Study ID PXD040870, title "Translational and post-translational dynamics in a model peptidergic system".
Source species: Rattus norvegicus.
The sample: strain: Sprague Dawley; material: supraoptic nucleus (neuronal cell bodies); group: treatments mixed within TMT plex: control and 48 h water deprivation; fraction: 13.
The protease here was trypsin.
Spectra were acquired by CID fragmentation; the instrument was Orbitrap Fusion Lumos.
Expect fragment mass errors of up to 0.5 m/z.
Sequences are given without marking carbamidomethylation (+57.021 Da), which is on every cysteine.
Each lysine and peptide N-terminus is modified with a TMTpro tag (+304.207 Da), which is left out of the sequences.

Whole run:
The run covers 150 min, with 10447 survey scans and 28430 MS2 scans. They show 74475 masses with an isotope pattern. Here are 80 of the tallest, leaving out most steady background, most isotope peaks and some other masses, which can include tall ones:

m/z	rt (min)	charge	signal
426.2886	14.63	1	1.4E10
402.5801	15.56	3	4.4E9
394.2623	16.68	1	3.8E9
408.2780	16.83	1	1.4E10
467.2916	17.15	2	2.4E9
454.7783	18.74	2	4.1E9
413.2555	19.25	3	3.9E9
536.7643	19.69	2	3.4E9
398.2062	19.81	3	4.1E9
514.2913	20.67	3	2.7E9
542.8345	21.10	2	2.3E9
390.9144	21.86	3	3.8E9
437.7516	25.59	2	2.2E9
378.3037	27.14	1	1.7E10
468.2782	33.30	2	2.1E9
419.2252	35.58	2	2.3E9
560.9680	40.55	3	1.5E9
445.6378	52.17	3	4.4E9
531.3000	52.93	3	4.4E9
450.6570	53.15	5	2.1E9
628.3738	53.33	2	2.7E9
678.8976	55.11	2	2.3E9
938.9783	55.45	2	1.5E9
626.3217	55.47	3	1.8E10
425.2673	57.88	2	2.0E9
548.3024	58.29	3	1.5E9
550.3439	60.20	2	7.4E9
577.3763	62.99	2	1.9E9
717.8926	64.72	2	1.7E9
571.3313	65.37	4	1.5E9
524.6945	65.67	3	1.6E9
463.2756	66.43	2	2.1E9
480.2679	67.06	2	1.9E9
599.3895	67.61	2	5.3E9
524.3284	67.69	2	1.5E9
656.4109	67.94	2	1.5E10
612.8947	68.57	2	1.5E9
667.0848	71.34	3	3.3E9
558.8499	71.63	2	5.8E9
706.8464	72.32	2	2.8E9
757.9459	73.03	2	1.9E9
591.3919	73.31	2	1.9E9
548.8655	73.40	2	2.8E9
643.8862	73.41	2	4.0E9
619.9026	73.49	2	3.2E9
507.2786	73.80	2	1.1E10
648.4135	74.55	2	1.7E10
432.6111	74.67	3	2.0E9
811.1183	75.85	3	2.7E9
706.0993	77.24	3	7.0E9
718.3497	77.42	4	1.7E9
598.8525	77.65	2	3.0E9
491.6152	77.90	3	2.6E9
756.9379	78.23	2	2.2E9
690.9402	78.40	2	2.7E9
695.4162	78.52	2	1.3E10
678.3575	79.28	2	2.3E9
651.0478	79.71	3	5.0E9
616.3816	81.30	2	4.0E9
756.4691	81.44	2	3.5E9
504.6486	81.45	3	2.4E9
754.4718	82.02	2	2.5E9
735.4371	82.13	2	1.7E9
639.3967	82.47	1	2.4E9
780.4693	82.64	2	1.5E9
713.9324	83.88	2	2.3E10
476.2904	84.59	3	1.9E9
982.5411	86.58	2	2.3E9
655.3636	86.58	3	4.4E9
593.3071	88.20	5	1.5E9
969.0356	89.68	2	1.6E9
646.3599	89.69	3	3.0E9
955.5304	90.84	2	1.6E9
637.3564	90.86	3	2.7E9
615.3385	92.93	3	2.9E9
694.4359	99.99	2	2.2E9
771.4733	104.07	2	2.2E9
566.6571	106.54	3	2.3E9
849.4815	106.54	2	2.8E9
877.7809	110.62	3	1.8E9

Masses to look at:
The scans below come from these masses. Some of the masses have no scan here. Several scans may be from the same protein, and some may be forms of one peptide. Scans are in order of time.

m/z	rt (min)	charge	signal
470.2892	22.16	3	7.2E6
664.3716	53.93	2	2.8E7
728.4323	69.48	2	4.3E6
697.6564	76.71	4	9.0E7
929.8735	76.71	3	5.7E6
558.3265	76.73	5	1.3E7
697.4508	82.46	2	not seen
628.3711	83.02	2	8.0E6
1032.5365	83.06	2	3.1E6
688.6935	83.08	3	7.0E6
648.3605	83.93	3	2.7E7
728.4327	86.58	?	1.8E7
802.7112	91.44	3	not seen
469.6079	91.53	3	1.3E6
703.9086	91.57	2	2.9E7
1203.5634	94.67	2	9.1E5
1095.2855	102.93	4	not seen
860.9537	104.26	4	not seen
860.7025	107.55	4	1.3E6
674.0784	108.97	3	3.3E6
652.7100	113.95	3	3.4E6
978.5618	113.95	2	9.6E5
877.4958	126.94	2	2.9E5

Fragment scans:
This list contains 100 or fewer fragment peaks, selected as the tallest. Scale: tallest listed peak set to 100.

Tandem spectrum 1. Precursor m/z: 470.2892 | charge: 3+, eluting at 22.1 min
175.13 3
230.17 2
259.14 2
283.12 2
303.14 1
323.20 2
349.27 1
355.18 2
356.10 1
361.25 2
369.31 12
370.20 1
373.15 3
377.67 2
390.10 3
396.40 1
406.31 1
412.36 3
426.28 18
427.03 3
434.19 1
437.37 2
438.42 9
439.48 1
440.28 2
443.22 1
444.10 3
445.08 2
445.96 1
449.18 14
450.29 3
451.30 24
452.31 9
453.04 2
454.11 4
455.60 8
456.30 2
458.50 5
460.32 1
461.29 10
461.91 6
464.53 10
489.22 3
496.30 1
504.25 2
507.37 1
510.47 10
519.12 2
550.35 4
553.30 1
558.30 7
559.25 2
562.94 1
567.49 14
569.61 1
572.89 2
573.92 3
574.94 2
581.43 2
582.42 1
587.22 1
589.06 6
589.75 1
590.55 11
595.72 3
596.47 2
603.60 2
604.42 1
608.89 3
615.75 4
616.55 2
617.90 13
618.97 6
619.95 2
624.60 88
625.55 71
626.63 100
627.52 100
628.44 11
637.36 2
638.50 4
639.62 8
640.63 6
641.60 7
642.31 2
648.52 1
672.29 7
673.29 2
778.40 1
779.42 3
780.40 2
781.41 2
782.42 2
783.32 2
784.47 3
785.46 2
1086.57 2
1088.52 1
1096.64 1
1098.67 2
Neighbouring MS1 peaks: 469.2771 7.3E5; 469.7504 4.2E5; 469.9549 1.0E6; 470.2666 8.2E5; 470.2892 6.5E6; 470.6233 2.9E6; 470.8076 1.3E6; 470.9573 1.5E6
Sequence: KNPANTR
Certainty: 90%
Fragment matches:
| m/z | ion |
|---|---|
| 175.13 | y1 |
| 390.10 | y3 |
| 461.29 | y4 |
| 558.30 | y5 |
| 672.29 | y6 |
| 369.31 | b1^2 |
| 426.28 | b2^2 |
| 510.47 | b4^2 |
| 567.49 | b5^2 |
| 617.90 | b6^2 |
| 373.15 | y3-NH3 |
| 464.53 | precursor-H2O^3 |
| 559.25 | y5+i |
| 673.29 | y6+i |

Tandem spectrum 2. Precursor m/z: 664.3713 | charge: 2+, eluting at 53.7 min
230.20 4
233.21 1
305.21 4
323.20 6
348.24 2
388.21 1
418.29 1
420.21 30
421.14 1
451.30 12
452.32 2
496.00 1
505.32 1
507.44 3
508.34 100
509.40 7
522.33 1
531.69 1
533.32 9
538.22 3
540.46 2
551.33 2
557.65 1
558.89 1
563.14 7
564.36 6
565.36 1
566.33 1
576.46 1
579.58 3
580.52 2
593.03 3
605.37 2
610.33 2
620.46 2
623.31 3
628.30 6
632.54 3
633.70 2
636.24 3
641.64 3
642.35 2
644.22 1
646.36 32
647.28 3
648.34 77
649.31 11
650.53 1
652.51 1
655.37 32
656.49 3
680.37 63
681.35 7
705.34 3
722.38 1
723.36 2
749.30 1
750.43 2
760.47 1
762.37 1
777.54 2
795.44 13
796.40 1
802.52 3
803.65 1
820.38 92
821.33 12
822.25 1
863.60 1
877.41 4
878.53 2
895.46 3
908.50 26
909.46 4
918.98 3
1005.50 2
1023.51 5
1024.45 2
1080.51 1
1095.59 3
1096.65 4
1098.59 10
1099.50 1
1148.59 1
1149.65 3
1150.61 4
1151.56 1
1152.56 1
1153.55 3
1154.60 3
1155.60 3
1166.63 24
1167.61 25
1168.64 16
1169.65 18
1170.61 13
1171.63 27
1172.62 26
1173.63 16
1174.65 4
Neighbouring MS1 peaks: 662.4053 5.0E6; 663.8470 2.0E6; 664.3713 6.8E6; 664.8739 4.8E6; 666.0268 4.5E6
Sequence: EVDGDGK
Certainty: 90%
Fragment matches:
| m/z | ion |
|---|---|
| 451.30 | y1 |
| 508.34 | y2 |
| 623.31 | y3 |
| 680.37 | y4 |
| 795.44 | y5 |
| 533.32 | b2 |
| 648.34 | b3 |
| 705.34 | b4 |
| 820.38 | b5 |
| 802.52 | b5-H2O |
| 655.37 | precursor-H2O^2 |
| 452.32 | y1+i |
| 509.40 | y2+i |
| 649.31 | b3+i |
| 681.35 | y4+i |
| 796.40 | y5+i |
| 803.65 | b5-H2O+i |
| 821.33 | b5+i |

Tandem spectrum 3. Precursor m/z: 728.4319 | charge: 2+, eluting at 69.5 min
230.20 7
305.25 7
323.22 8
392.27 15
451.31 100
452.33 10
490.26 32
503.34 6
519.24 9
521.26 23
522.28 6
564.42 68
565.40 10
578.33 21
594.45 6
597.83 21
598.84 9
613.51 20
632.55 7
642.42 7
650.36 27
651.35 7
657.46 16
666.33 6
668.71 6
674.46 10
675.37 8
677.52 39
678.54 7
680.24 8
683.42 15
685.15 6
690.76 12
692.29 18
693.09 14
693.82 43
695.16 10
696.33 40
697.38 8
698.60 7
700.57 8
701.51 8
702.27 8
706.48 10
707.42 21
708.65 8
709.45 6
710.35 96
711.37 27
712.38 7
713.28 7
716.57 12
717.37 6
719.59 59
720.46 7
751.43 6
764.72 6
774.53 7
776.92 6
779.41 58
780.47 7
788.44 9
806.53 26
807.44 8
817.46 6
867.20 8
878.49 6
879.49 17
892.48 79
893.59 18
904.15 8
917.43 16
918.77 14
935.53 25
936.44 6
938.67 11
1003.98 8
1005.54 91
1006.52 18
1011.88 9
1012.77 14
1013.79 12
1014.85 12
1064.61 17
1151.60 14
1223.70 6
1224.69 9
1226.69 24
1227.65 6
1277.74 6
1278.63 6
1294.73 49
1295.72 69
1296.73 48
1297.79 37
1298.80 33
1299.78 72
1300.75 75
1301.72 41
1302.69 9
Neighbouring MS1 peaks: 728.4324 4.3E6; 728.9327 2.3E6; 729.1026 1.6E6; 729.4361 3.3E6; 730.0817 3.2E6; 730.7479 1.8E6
Sequence: ESELEIK
Certainty: 65%
Other candidates: SEELEIK [20%]
Two adjacent residues could be the other way round.
Fragment matches (best match):
| m/z | ion |
|---|---|
| 451.31 | y1 |
| 564.42 | y2 |
| 806.53 | y4 |
| 935.53 | y5 |
| 521.26 | b2 |
| 650.36 | b3 |
| 892.48 | b5 |
| 1005.54 | b6 |
| 719.59 | precursor-H2O^2 |
| 452.33 | y1+i |
| 522.28 | b2+i |
| 565.40 | y2+i |
| 651.35 | b3+i |
| 807.44 | y4+i |
| 893.59 | b5+i |
| 936.44 | y5+i |
| 1006.52 | b6+i |

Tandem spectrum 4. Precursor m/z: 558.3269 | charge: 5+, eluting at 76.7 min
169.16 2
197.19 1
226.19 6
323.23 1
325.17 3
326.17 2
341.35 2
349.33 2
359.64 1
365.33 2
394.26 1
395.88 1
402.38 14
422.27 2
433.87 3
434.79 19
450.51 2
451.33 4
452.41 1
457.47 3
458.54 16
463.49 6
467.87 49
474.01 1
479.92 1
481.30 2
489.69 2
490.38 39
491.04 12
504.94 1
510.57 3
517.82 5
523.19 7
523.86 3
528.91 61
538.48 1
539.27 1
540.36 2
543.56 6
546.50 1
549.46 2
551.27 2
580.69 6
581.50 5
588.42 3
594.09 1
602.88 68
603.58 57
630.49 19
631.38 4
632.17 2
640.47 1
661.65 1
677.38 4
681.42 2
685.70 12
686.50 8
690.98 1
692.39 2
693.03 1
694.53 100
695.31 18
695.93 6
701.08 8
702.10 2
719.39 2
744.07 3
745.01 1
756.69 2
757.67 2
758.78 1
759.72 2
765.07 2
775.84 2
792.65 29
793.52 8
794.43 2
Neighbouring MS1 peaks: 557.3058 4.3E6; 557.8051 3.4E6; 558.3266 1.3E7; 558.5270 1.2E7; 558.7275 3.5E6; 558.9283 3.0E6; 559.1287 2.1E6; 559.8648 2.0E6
Sequence: EKLPQPVQVDPVTHCK
Certainty: 99%
Fragment matches:
| m/z | ion |
|---|---|
| 451.33 | y1 |
| 630.49 | y8^2 |
| 694.53 | y9^2 |
| 744.07 | y10^2 |
| 792.65 | y11^2 |
| 528.91 | y11^3 |
| 490.38 | b3^2 |
| 602.88 | b5^2 |
| 701.08 | b7^2 |
| 765.07 | b8^2 |
| 685.70 | y9-H2O^2 or y9-NH3^2 |
| 452.41 | y1+i |

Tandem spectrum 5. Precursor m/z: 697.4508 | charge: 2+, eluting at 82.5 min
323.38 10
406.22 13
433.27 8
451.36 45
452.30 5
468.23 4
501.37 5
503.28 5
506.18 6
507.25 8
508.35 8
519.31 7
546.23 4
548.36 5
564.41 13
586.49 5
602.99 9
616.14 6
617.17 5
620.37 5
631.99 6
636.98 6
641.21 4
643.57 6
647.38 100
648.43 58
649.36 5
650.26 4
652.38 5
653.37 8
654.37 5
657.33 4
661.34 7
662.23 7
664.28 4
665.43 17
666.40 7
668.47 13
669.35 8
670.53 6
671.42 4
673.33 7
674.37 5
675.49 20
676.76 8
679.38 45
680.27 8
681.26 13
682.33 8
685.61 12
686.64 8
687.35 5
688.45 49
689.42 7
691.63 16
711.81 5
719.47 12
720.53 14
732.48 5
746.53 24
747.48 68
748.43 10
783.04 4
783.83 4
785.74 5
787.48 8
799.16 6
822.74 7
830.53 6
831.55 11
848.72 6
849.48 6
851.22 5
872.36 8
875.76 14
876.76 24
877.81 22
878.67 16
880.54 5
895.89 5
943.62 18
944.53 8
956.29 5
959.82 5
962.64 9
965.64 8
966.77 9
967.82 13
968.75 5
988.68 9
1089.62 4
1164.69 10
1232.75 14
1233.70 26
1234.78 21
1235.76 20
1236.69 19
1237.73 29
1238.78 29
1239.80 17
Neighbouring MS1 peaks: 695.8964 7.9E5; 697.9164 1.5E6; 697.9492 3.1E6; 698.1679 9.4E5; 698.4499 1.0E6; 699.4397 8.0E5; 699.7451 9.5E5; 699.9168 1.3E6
Sequence: TLEVPVK
Certainty: 95%
Fragment matches:
| m/z | ion |
|---|---|
| 451.36 | y1 |
| 647.38 | y3 |
| 746.53 | y4 |
| 988.68 | y6 |
| 406.22 | b1 |
| 519.31 | b2 |
| 747.48 | b4 |
| 943.62 | b6 |
| 501.37 | b2-H2O |
| 620.37 | a3 |
| 719.47 | a4 |
| 688.45 | precursor-H2O^2 |
| 452.30 | y1+i |
| 748.43 | b4+i |
| 944.53 | b6+i |

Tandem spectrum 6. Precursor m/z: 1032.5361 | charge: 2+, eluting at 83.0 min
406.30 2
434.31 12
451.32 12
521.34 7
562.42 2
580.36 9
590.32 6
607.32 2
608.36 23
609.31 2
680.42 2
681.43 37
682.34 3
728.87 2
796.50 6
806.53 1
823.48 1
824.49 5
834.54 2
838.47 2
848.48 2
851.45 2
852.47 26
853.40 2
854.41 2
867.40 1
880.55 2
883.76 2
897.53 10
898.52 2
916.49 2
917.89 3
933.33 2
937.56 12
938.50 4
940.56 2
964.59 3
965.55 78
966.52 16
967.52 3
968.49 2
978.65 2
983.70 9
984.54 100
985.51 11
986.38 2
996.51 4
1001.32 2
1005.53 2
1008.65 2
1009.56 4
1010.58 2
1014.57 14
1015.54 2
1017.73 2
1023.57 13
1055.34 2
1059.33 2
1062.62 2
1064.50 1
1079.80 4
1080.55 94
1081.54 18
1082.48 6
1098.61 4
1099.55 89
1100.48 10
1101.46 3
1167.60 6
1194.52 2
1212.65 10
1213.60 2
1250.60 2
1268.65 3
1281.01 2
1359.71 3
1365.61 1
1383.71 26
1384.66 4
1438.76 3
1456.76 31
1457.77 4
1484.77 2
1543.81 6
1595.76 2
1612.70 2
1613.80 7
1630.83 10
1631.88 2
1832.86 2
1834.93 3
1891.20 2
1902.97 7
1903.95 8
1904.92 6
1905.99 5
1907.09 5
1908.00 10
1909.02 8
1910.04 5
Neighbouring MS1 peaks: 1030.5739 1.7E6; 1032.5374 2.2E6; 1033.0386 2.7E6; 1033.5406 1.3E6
Sequence: ESSPFIN(deam)STDTEK
Certainty: 99%
Fragment matches:
| m/z | ion |
|---|---|
| 451.32 | y1 |
| 681.43 | y3 |
| 796.50 | y4 |
| 897.53 | y5 |
| 984.54 | y6 |
| 1099.55 | y7 |
| 1212.65 | y8 |
| 1359.71 | y9 |
| 1456.76 | y10 |
| 1543.81 | y11 |
| 1630.83 | y12 |
| 434.31 | b1 |
| 521.34 | b2 |
| 608.36 | b3 |
| 852.47 | b5 |
| 965.55 | b6 |
| 1080.55 | b7 |
| 1167.60 | b8 |
| 1268.65 | b9 |
| 1383.71 | b10 |
| 1484.77 | b11 |
| 562.42 | y2-H2O |
| 880.55 | y5-NH3 |
| 1438.76 | y10-H2O |
| 590.32 | b3-H2O |
| 1062.62 | b7-H2O |
| 1250.60 | b9-H2O |
| 1595.76 | b12-H2O |
| 406.30 | a1 |
| 824.49 | a5 |
| 937.56 | a6 |
| 580.36 | y2 or a3 |
| 1023.57 | precursor-H2O^2 |
| 609.31 | b3+i |
| 682.34 | y3+i |
| 853.40 | b5+i |
| 898.52 | y5+i |
| 985.51 | y6+i |
| 1100.48 | y7+i |
| 1213.60 | y8+i |
| 1384.66 | b10+i |
| 1457.77 | y10+i |
| 1631.88 | y12+i |

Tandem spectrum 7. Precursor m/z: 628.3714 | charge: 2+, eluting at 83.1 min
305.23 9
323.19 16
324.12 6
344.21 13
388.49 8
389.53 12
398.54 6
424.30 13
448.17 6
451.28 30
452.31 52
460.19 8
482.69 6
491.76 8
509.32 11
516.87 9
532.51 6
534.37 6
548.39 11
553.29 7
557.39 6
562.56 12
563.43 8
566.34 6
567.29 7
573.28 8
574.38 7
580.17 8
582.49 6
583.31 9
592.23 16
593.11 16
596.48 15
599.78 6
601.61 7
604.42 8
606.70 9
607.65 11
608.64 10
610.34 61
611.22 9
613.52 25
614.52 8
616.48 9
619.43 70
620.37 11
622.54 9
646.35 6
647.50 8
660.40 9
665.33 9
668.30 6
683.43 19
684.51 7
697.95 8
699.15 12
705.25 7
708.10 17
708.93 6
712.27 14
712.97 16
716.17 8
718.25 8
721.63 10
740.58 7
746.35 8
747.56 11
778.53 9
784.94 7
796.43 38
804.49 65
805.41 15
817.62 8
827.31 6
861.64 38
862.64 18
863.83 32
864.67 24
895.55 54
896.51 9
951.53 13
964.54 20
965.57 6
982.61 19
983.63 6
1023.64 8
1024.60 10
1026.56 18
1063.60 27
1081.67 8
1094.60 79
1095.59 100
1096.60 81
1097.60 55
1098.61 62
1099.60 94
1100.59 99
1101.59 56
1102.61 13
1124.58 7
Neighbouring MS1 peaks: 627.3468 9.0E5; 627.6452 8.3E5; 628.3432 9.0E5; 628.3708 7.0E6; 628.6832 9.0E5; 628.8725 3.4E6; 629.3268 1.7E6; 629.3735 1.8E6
Sequence: FGSSLVSVR
Certainty: 99%
Fragment matches:
| m/z | ion |
|---|---|
| 660.40 | y6 |
| 747.56 | y7 |
| 804.49 | y8 |
| 452.31 | b1 |
| 509.32 | b2 |
| 596.48 | b3 |
| 683.43 | b4 |
| 796.43 | b5 |
| 895.55 | b6 |
| 982.61 | b7 |
| 1081.67 | b8 |
| 344.21 | y3-NH3 |
| 665.33 | b4-H2O |
| 778.53 | b5-H2O |
| 964.54 | b7-H2O |
| 1063.60 | b8-H2O |
| 424.30 | a1 |
| 619.43 | precursor-H2O^2 |
| 684.51 | b4+i |
| 805.41 | y8+i |
| 896.51 | b6+i |
| 965.57 | b7-H2O+i |
| 983.63 | b7+i |

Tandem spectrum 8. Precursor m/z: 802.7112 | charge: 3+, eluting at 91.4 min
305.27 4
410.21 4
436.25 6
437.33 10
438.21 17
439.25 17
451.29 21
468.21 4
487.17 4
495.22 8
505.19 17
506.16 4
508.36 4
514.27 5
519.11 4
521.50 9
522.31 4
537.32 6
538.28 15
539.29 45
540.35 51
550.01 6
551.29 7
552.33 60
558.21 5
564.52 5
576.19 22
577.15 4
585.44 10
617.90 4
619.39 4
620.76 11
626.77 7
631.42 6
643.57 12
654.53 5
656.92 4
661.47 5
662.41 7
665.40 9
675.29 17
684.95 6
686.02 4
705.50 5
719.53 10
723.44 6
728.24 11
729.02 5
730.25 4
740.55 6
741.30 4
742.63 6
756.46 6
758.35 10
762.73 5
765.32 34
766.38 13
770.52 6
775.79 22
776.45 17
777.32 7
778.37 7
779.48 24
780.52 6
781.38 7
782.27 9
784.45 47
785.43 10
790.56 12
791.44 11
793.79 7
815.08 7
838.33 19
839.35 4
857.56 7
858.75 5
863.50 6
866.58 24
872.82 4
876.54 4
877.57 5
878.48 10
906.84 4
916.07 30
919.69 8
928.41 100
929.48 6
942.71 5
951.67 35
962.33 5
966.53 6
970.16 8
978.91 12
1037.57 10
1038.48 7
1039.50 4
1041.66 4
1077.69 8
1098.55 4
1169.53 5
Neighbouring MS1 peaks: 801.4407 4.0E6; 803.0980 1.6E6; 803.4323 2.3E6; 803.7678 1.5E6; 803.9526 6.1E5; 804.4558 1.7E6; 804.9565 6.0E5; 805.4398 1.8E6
Sequence: YEGSGDGGAAAQSLYVAN(deam)HAY
Certainty: 85%
Fragment matches:
| m/z | ion |
|---|---|
| 505.19 | y4 |
| 576.19 | y5 |
| 675.29 | y6 |
| 838.33 | y7 |
| 619.39 | y11^2 |
| 970.16 | y20^2 |
| 468.21 | b1 |
| 1098.55 | b9 |
| 1169.53 | b10 |
| 585.44 | b10^2 |
| 620.76 | b11^2 |
| 728.24 | b13^2 |
| 866.58 | b15^2 |
| 916.07 | b16^2 |
| 951.67 | b17^2 |
| 1077.69 | b19^2 |
| 487.17 | y4-H2O |
| 558.21 | y5-H2O |
| 506.16 | y4+i |
| 577.15 | y5+i |
| 839.35 | y7+i |

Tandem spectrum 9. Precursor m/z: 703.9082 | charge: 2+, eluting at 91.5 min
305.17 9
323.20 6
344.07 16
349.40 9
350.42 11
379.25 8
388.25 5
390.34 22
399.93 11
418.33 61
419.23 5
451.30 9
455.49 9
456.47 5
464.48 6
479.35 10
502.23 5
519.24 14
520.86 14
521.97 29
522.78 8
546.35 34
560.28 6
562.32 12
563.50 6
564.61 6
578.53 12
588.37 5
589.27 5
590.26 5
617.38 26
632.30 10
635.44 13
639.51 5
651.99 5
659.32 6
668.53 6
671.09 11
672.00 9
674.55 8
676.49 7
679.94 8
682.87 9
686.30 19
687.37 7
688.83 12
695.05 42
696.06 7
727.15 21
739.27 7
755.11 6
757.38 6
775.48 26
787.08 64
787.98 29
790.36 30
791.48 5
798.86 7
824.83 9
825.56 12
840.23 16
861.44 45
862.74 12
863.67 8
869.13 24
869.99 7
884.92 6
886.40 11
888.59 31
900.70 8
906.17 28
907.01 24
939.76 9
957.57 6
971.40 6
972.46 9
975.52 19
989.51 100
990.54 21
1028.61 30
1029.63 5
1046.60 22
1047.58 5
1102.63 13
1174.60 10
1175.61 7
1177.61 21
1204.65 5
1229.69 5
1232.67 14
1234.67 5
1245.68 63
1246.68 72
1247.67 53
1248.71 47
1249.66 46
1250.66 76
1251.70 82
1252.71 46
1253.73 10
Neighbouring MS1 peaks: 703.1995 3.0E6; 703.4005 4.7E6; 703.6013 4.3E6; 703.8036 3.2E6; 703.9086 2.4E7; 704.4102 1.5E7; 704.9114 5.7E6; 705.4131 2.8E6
Sequence: LQASALSAWR
Certainty: 99%
Fragment matches:
| m/z | ion |
|---|---|
| 519.24 | y4 |
| 632.30 | y5 |
| 790.36 | y7 |
| 861.44 | y8 |
| 989.51 | y9 |
| 418.33 | b1 |
| 546.35 | b2 |
| 617.38 | b3 |
| 775.48 | b5 |
| 888.59 | b6 |
| 975.52 | b7 |
| 1046.60 | b8 |
| 1232.67 | b9 |
| 502.23 | y4-NH3 |
| 972.46 | y9-NH3 |
| 757.38 | b5-H2O |
| 957.57 | b7-H2O |
| 1028.61 | b8-H2O |
| 390.34 | a1 |
| 676.49 | a4 |
| 1204.65 | a9 |
| 686.30 | y6-NH3 or b4-H2O |
| 695.05 | precursor-H2O^2 |
| 419.23 | b1+i |
| 791.48 | y7+i |
| 990.54 | y9+i |
| 1047.58 | b8+i |

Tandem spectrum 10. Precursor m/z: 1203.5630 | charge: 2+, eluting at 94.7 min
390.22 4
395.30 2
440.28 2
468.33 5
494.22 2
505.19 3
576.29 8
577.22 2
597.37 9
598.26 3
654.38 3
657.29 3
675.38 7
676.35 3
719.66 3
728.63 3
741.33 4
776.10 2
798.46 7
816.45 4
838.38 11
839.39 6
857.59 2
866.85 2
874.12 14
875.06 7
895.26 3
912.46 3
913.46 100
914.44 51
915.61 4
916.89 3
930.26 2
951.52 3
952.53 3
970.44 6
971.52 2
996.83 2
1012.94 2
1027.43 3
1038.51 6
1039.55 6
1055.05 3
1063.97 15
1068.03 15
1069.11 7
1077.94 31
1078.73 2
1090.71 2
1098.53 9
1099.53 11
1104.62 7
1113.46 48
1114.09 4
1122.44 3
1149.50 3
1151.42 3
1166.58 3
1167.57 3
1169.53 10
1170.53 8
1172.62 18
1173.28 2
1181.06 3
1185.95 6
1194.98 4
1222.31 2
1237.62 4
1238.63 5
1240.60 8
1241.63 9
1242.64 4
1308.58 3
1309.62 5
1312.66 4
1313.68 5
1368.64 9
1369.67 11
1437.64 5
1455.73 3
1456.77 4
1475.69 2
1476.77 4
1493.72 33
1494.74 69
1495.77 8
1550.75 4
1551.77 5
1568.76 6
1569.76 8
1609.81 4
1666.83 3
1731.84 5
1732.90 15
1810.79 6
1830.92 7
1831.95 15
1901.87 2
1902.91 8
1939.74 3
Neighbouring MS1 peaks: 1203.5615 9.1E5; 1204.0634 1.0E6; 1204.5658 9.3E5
The same neutral mass as scan 8, in a different charge state, but 3 min later. The peaks in common include that scan's b1, b9, b10, b19^2, y4, y5, y6 and y7.
Sequence: YEGSGDGGAAAQSLYVAN(deam)HAY
Certainty: 95%
Fragment matches:
| m/z | ion |
|---|---|
| 390.22 | y3 |
| 505.19 | y4 |
| 576.29 | y5 |
| 675.38 | y6 |
| 838.38 | y7 |
| 951.52 | y8 |
| 1038.51 | y9 |
| 1166.58 | y10 |
| 1237.62 | y11 |
| 1308.58 | y12 |
| 1493.72 | y15 |
| 468.33 | b1 |
| 597.37 | b2 |
| 654.38 | b3 |
| 741.33 | b4 |
| 798.46 | b5 |
| 913.46 | b6 |
| 970.44 | b7 |
| 1027.43 | b8 |
| 1098.53 | b9 |
| 1169.53 | b10 |
| 1240.60 | b11 |
| 1368.64 | b12 |
| 1455.73 | b13 |
| 1568.76 | b14 |
| 1731.84 | b15 |
| 1830.92 | b16 |
| 1901.87 | b17 |
| 1077.94 | b19^2 |
| 1113.46 | b20^2 |
| 657.29 | y6-H2O |
| 1149.50 | y10-NH3 |
| 1475.69 | y15-H2O |
| 1476.77 | y15-NH3 |
| 952.53 | b7-H2O |
| 1437.64 | b13-H2O |
| 1550.75 | b14-H2O |
| 1551.77 | b14-NH3 |
| 440.28 | a1 |
| 577.22 | y5+i |
| 598.26 | b2+i |
| 676.35 | y6+i |
| 839.39 | y7+i |
| 914.44 | b6+i |
| 971.52 | b7+i |
| 1170.53 | b10+i |

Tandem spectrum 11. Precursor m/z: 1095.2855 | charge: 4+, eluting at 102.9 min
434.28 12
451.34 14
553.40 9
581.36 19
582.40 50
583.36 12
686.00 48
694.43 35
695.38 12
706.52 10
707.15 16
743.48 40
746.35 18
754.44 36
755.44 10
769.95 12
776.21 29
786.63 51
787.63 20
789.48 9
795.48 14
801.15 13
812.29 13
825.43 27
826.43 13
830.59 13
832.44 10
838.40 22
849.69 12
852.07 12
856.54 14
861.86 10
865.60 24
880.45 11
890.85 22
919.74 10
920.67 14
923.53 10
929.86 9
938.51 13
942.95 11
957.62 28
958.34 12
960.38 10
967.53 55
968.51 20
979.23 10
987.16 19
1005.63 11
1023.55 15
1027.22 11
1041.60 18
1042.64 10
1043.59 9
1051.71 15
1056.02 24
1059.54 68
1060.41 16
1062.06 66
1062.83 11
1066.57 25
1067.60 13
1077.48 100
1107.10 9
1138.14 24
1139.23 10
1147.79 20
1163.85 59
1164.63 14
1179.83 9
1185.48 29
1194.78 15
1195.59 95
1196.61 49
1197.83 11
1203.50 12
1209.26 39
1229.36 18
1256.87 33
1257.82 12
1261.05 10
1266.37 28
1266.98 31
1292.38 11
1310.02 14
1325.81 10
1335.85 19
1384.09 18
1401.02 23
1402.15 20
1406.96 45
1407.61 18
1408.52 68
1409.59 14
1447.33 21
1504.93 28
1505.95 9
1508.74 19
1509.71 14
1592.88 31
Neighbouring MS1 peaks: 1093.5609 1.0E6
Sequence: EFITGDVEPTDAESAWHSENEEDDKLAGDMK
Certainty: 99%
Fragment matches:
| m/z | ion |
|---|---|
| 451.34 | y1 |
| 582.40 | y2 |
| 754.44 | y4 |
| 825.43 | y5 |
| 938.51 | y6 |
| 686.00 | y7^2 |
| 743.48 | y8^2 |
| 801.15 | y9^2 |
| 865.60 | y10^2 |
| 987.16 | y12^2 |
| 1051.71 | y13^2 |
| 1163.85 | y15^2 |
| 1256.87 | y16^2 |
| 1292.38 | y17^2 |
| 1335.85 | y18^2 |
| 1062.06 | y23^3 |
| 434.28 | b1 |
| 581.36 | b2 |
| 694.43 | b3 |
| 795.48 | b4 |
| 967.53 | b6 |
| 1066.57 | b7 |
| 1195.59 | b8 |
| 1508.74 | b11 |
| 1027.22 | b16^2 |
| 1447.33 | b23^2 |
| 1504.93 | b24^2 |
| 1209.26 | b27^3 |
| 583.36 | y2+i |
| 695.38 | b3+i |
| 755.44 | y4+i |
| 826.43 | y5+i |
| 968.51 | b6+i |
| 1067.60 | b7+i |
| 1196.61 | b8+i |
| 1509.71 | b11+i |

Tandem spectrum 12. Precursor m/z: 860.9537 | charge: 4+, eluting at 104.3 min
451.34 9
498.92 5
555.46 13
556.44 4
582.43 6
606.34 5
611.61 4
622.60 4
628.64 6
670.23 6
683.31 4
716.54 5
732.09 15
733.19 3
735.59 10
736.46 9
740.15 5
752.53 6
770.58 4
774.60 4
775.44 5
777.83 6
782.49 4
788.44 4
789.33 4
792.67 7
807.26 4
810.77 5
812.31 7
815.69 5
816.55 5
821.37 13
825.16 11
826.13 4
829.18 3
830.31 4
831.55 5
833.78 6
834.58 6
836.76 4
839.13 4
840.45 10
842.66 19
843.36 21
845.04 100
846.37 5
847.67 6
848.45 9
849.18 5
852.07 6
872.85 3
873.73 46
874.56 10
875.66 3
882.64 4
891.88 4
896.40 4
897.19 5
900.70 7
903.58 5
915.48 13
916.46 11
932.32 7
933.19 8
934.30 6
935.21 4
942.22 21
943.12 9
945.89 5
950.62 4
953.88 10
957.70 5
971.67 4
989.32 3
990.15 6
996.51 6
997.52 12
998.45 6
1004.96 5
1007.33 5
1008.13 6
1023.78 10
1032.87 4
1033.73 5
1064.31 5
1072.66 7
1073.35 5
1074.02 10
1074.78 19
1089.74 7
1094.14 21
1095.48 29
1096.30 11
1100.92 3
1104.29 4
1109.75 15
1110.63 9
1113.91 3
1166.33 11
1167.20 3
Sequence: WDEM(ox)NILATYHPADKDYGLMK with an M+1 precursor
Certainty: 95%
Fragment matches:
| m/z | ion |
|---|---|
| 451.34 | y1 |
| 582.43 | y2 |
| 752.53 | y4 |
| 915.48 | y5 |
| 732.09 | y7^2 |
| 825.16 | y9^2 |
| 873.73 | y10^2 |
| 942.22 | y11^2 |
| 1023.78 | y12^2 |
| 1166.33 | y15^2 |
| 882.64 | b4 |
| 996.51 | b5 |
| 953.88 | b19^3 |
| 997.52 | b20^3 |
| 735.59 | b3 or y4-NH3 |
| 1109.75 | b6 or y14^2 |

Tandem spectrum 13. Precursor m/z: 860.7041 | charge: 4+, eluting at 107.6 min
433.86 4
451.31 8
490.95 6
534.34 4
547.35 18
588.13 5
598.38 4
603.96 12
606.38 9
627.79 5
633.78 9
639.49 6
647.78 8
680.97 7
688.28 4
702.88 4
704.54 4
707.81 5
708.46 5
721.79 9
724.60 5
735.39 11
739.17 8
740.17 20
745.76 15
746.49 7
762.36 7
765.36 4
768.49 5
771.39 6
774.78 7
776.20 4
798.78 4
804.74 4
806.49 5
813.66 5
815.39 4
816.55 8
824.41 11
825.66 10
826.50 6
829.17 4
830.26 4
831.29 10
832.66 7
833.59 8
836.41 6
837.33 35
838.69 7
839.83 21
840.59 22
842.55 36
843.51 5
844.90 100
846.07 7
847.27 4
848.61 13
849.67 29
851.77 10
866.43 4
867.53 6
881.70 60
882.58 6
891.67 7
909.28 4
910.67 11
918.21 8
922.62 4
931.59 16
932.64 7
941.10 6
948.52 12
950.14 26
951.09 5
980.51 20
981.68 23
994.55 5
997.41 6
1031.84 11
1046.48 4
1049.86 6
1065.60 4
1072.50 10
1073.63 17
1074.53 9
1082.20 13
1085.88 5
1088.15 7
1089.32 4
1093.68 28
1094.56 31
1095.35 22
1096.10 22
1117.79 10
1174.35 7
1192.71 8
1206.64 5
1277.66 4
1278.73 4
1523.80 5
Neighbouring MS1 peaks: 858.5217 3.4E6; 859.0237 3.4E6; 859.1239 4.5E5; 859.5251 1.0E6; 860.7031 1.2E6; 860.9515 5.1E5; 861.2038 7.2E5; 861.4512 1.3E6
Sequence: WDEMNILATYHPADKDYGLM(ox)K
Certainty: 99%
Fragment matches:
| m/z | ion |
|---|---|
| 451.31 | y1 |
| 598.38 | y2 |
| 768.49 | y4 |
| 931.59 | y5 |
| 1046.48 | y6 |
| 740.17 | y7^2 |
| 881.70 | y10^2 |
| 950.14 | y11^2 |
| 633.78 | y11^3 |
| 1031.84 | y12^2 |
| 1082.20 | y13^2 |
| 721.79 | y13^3 |
| 1117.79 | y14^2 |
| 745.76 | y14^3 |
| 1174.35 | y15^2 |
| 606.38 | b2 |
| 735.39 | b3 |
| 866.43 | b4 |
| 980.51 | b5 |
| 1093.68 | b6 |
| 547.35 | b6^2 |
| 1206.64 | b7 |
| 603.96 | b7^2 |
| 1277.66 | b8 |
| 839.83 | b11^2 |
| 981.68 | b14^2 |
| 837.33 | b16^3 |
| 910.67 | b18^3 |
| 948.52 | b19^3 |
| 932.64 | y5+i |
| 1278.73 | b8+i |

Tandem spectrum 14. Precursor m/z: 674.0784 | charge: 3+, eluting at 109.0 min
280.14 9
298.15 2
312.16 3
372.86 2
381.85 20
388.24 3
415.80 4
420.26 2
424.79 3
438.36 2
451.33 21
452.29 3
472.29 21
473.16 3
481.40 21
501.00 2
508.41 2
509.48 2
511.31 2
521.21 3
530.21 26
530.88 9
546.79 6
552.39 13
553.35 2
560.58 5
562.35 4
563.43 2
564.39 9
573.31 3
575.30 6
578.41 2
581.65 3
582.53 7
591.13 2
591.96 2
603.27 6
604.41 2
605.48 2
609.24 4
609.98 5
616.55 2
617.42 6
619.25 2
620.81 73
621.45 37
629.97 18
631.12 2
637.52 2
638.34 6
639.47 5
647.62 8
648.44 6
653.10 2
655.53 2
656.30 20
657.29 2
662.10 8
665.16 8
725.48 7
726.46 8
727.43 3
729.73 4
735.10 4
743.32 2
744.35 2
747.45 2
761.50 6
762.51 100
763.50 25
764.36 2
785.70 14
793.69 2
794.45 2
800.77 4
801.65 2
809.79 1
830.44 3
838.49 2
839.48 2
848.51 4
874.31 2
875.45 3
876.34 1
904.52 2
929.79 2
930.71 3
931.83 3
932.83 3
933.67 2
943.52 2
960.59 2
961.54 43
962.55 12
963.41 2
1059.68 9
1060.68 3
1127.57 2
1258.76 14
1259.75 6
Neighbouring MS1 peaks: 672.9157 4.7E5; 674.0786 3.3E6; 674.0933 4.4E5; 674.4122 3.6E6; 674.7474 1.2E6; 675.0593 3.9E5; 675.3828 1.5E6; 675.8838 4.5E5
Sequence: AELETLPSLPITK
Certainty: 99%
Fragment matches:
| m/z | ion |
|---|---|
| 451.33 | y1 |
| 552.39 | y2 |
| 762.51 | y4 |
| 381.85 | y4^2 |
| 1059.68 | y7 |
| 848.51 | b5 |
| 961.54 | b6 |
| 481.40 | b6^2 |
| 573.31 | b8^2 |
| 1258.76 | b9 |
| 629.97 | b9^2 |
| 785.70 | b12^2 |
| 830.44 | b5-H2O |
| 943.52 | b6-H2O |
| 472.29 | b6-H2O^2 |
| 564.39 | b8-H2O^2 |
| 620.81 | b9-H2O^2 |
| 530.21 | y7^2 or b7^2 |
| 452.29 | y1+i |
| 553.35 | y2+i |
| 763.50 | y4+i |
| 1060.68 | y7+i |
| 1259.75 | b9+i |

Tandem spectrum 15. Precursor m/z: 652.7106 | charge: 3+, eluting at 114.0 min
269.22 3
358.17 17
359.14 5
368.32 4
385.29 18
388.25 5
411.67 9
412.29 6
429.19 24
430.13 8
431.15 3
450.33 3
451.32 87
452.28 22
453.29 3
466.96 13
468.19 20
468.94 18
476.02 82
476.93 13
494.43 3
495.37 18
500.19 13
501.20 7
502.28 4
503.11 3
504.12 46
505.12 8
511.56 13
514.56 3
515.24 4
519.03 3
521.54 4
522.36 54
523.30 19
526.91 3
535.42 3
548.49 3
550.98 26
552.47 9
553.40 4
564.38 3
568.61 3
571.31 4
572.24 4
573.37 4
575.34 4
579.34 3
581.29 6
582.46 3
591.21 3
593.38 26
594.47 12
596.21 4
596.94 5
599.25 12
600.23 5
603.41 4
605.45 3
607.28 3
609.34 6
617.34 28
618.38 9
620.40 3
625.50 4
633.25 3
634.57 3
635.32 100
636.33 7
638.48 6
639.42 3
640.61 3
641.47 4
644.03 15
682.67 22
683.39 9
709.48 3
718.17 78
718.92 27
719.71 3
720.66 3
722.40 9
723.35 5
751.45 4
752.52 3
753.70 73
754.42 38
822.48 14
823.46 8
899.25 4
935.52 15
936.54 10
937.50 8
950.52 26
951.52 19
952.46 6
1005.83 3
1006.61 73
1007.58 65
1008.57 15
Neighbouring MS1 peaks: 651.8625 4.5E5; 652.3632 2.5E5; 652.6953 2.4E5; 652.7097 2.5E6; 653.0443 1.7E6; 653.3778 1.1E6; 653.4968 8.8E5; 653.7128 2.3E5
Sequence: FADIALAPMEAAK
Certainty: 99%
Fragment matches:
| m/z | ion |
|---|---|
| 451.32 | y1 |
| 522.36 | y2 |
| 593.38 | y3 |
| 722.40 | y4 |
| 950.52 | y6 |
| 476.02 | y6^2 |
| 511.56 | y7^2 |
| 603.41 | y9^2 |
| 751.45 | b4 |
| 822.48 | b5 |
| 935.52 | b6 |
| 468.19 | b6^2 |
| 1006.61 | b7 |
| 504.12 | b7^2 |
| 552.47 | b8^2 |
| 682.67 | b10^2 |
| 718.17 | b11^2 |
| 753.70 | b12^2 |
| 575.34 | y3-H2O |
| 495.37 | a2 |
| 594.47 | y3+i |
| 723.35 | y4+i |
| 823.46 | b5+i |
| 936.54 | b6+i |
| 951.52 | y6+i |

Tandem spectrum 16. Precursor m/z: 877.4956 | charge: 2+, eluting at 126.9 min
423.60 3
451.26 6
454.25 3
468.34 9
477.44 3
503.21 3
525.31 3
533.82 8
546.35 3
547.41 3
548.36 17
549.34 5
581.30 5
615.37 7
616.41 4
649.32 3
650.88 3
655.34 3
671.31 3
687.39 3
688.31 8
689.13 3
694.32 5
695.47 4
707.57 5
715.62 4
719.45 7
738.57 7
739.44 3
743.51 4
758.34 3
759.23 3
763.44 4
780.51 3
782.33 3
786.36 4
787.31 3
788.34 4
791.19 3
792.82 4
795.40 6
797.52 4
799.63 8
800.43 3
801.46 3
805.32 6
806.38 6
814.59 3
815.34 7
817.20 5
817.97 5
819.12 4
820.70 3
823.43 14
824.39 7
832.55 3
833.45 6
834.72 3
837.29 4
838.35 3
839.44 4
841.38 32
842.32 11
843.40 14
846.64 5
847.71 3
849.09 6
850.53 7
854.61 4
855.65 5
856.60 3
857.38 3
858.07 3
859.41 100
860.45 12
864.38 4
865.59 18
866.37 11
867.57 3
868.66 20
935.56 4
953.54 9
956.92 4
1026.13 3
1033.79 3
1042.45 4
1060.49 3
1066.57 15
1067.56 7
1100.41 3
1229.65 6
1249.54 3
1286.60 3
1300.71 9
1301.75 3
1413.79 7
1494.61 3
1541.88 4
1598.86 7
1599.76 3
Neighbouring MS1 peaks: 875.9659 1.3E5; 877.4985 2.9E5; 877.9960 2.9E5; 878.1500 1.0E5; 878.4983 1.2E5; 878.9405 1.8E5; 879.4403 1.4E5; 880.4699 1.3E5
Sequence: YLLTSAIYALQGH
Certainty: 99%
Fragment matches:
| m/z | ion |
|---|---|
| 454.25 | y4 |
| 525.31 | y5 |
| 688.31 | y6 |
| 801.46 | y7 |
| 1060.49 | y10 |
| 1286.60 | y12 |
| 468.34 | b1 |
| 581.30 | b2 |
| 694.32 | b3 |
| 795.40 | b4 |
| 953.54 | b6 |
| 1066.57 | b7 |
| 1229.65 | b8 |
| 1300.71 | b9 |
| 1413.79 | b10 |
| 1541.88 | b11 |
| 1598.86 | b12 |
| 671.31 | y6-NH3 |
| 935.56 | b6-H2O |
| 868.66 | precursor-H2O^2 |
| 689.13 | y6+i |
| 1067.56 | b7+i |
| 1301.75 | b9+i |
| 1599.76 | b12+i |

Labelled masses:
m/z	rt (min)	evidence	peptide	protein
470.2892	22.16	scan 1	KNPANTR	Slc12a5
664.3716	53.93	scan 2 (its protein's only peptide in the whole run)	EVDGDGK	Inhba (rests on one peptide)
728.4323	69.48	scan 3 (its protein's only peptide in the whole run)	ESELEIK (uncertain)	Pcdhga12, if the peptide is right (rests on one peptide)
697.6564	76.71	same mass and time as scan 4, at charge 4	EKLPQPVQVDPVTHCK	Itgb1
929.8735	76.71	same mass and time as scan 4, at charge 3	EKLPQPVQVDPVTHCK	Itgb1
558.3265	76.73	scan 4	EKLPQPVQVDPVTHCK	Itgb1
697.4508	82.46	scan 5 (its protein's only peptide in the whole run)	TLEVPVK	Galnt13 (rests on one peptide)
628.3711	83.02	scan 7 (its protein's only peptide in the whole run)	FGSSLVSVR	Gpld1 (rests on one peptide)
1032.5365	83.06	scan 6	ESSPFIN(deam)STDTEK	Slc12a5
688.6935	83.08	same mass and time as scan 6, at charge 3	ESSPFIN(deam)STDTEK	Slc12a5
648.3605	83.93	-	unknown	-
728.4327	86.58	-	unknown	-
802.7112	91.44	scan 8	YEGSGDGGAAAQSLYVAN(deam)HAY	Aldoc
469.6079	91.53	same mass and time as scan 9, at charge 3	LQASALSAWR	Aldoc
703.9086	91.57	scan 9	LQASALSAWR	Aldoc
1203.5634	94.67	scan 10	YEGSGDGGAAAQSLYVAN(deam)HAY	Aldoc
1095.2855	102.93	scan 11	EFITGDVEPTDAESAWHSENEEDDKLAGDMK	Nap1l4
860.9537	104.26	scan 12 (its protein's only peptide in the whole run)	WDEM(ox)NILATYHPADKDYGLMK with an M+1 precursor	Ppp1r2 (rests on one peptide)
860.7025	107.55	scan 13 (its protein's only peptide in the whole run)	WDEMNILATYHPADKDYGLM(ox)K	Ppp1r2 (rests on one peptide)
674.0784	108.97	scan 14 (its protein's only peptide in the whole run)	AELETLPSLPITK	Papss2 (rests on one peptide)
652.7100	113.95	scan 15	FADIALAPMEAAK	Slc25a3
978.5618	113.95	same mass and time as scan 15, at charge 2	FADIALAPMEAAK	Slc25a3
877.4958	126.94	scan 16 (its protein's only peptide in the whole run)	YLLTSAIYALQGH	Skic3 (rests on one peptide)

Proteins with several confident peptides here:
- Scans 1 and 6: 2 peptides of Solute carrier family 12 member 5 (Slc12a5, Q63633). These scans cover residues 47-59 and 967-973 of its 1139 residues.
- Scans 8, 9 and 10: 2 peptides of Fructose-bisphosphate aldolase C (Aldoc, P09117). These scans cover residues 306-315 and 343-363 of its 363 residues.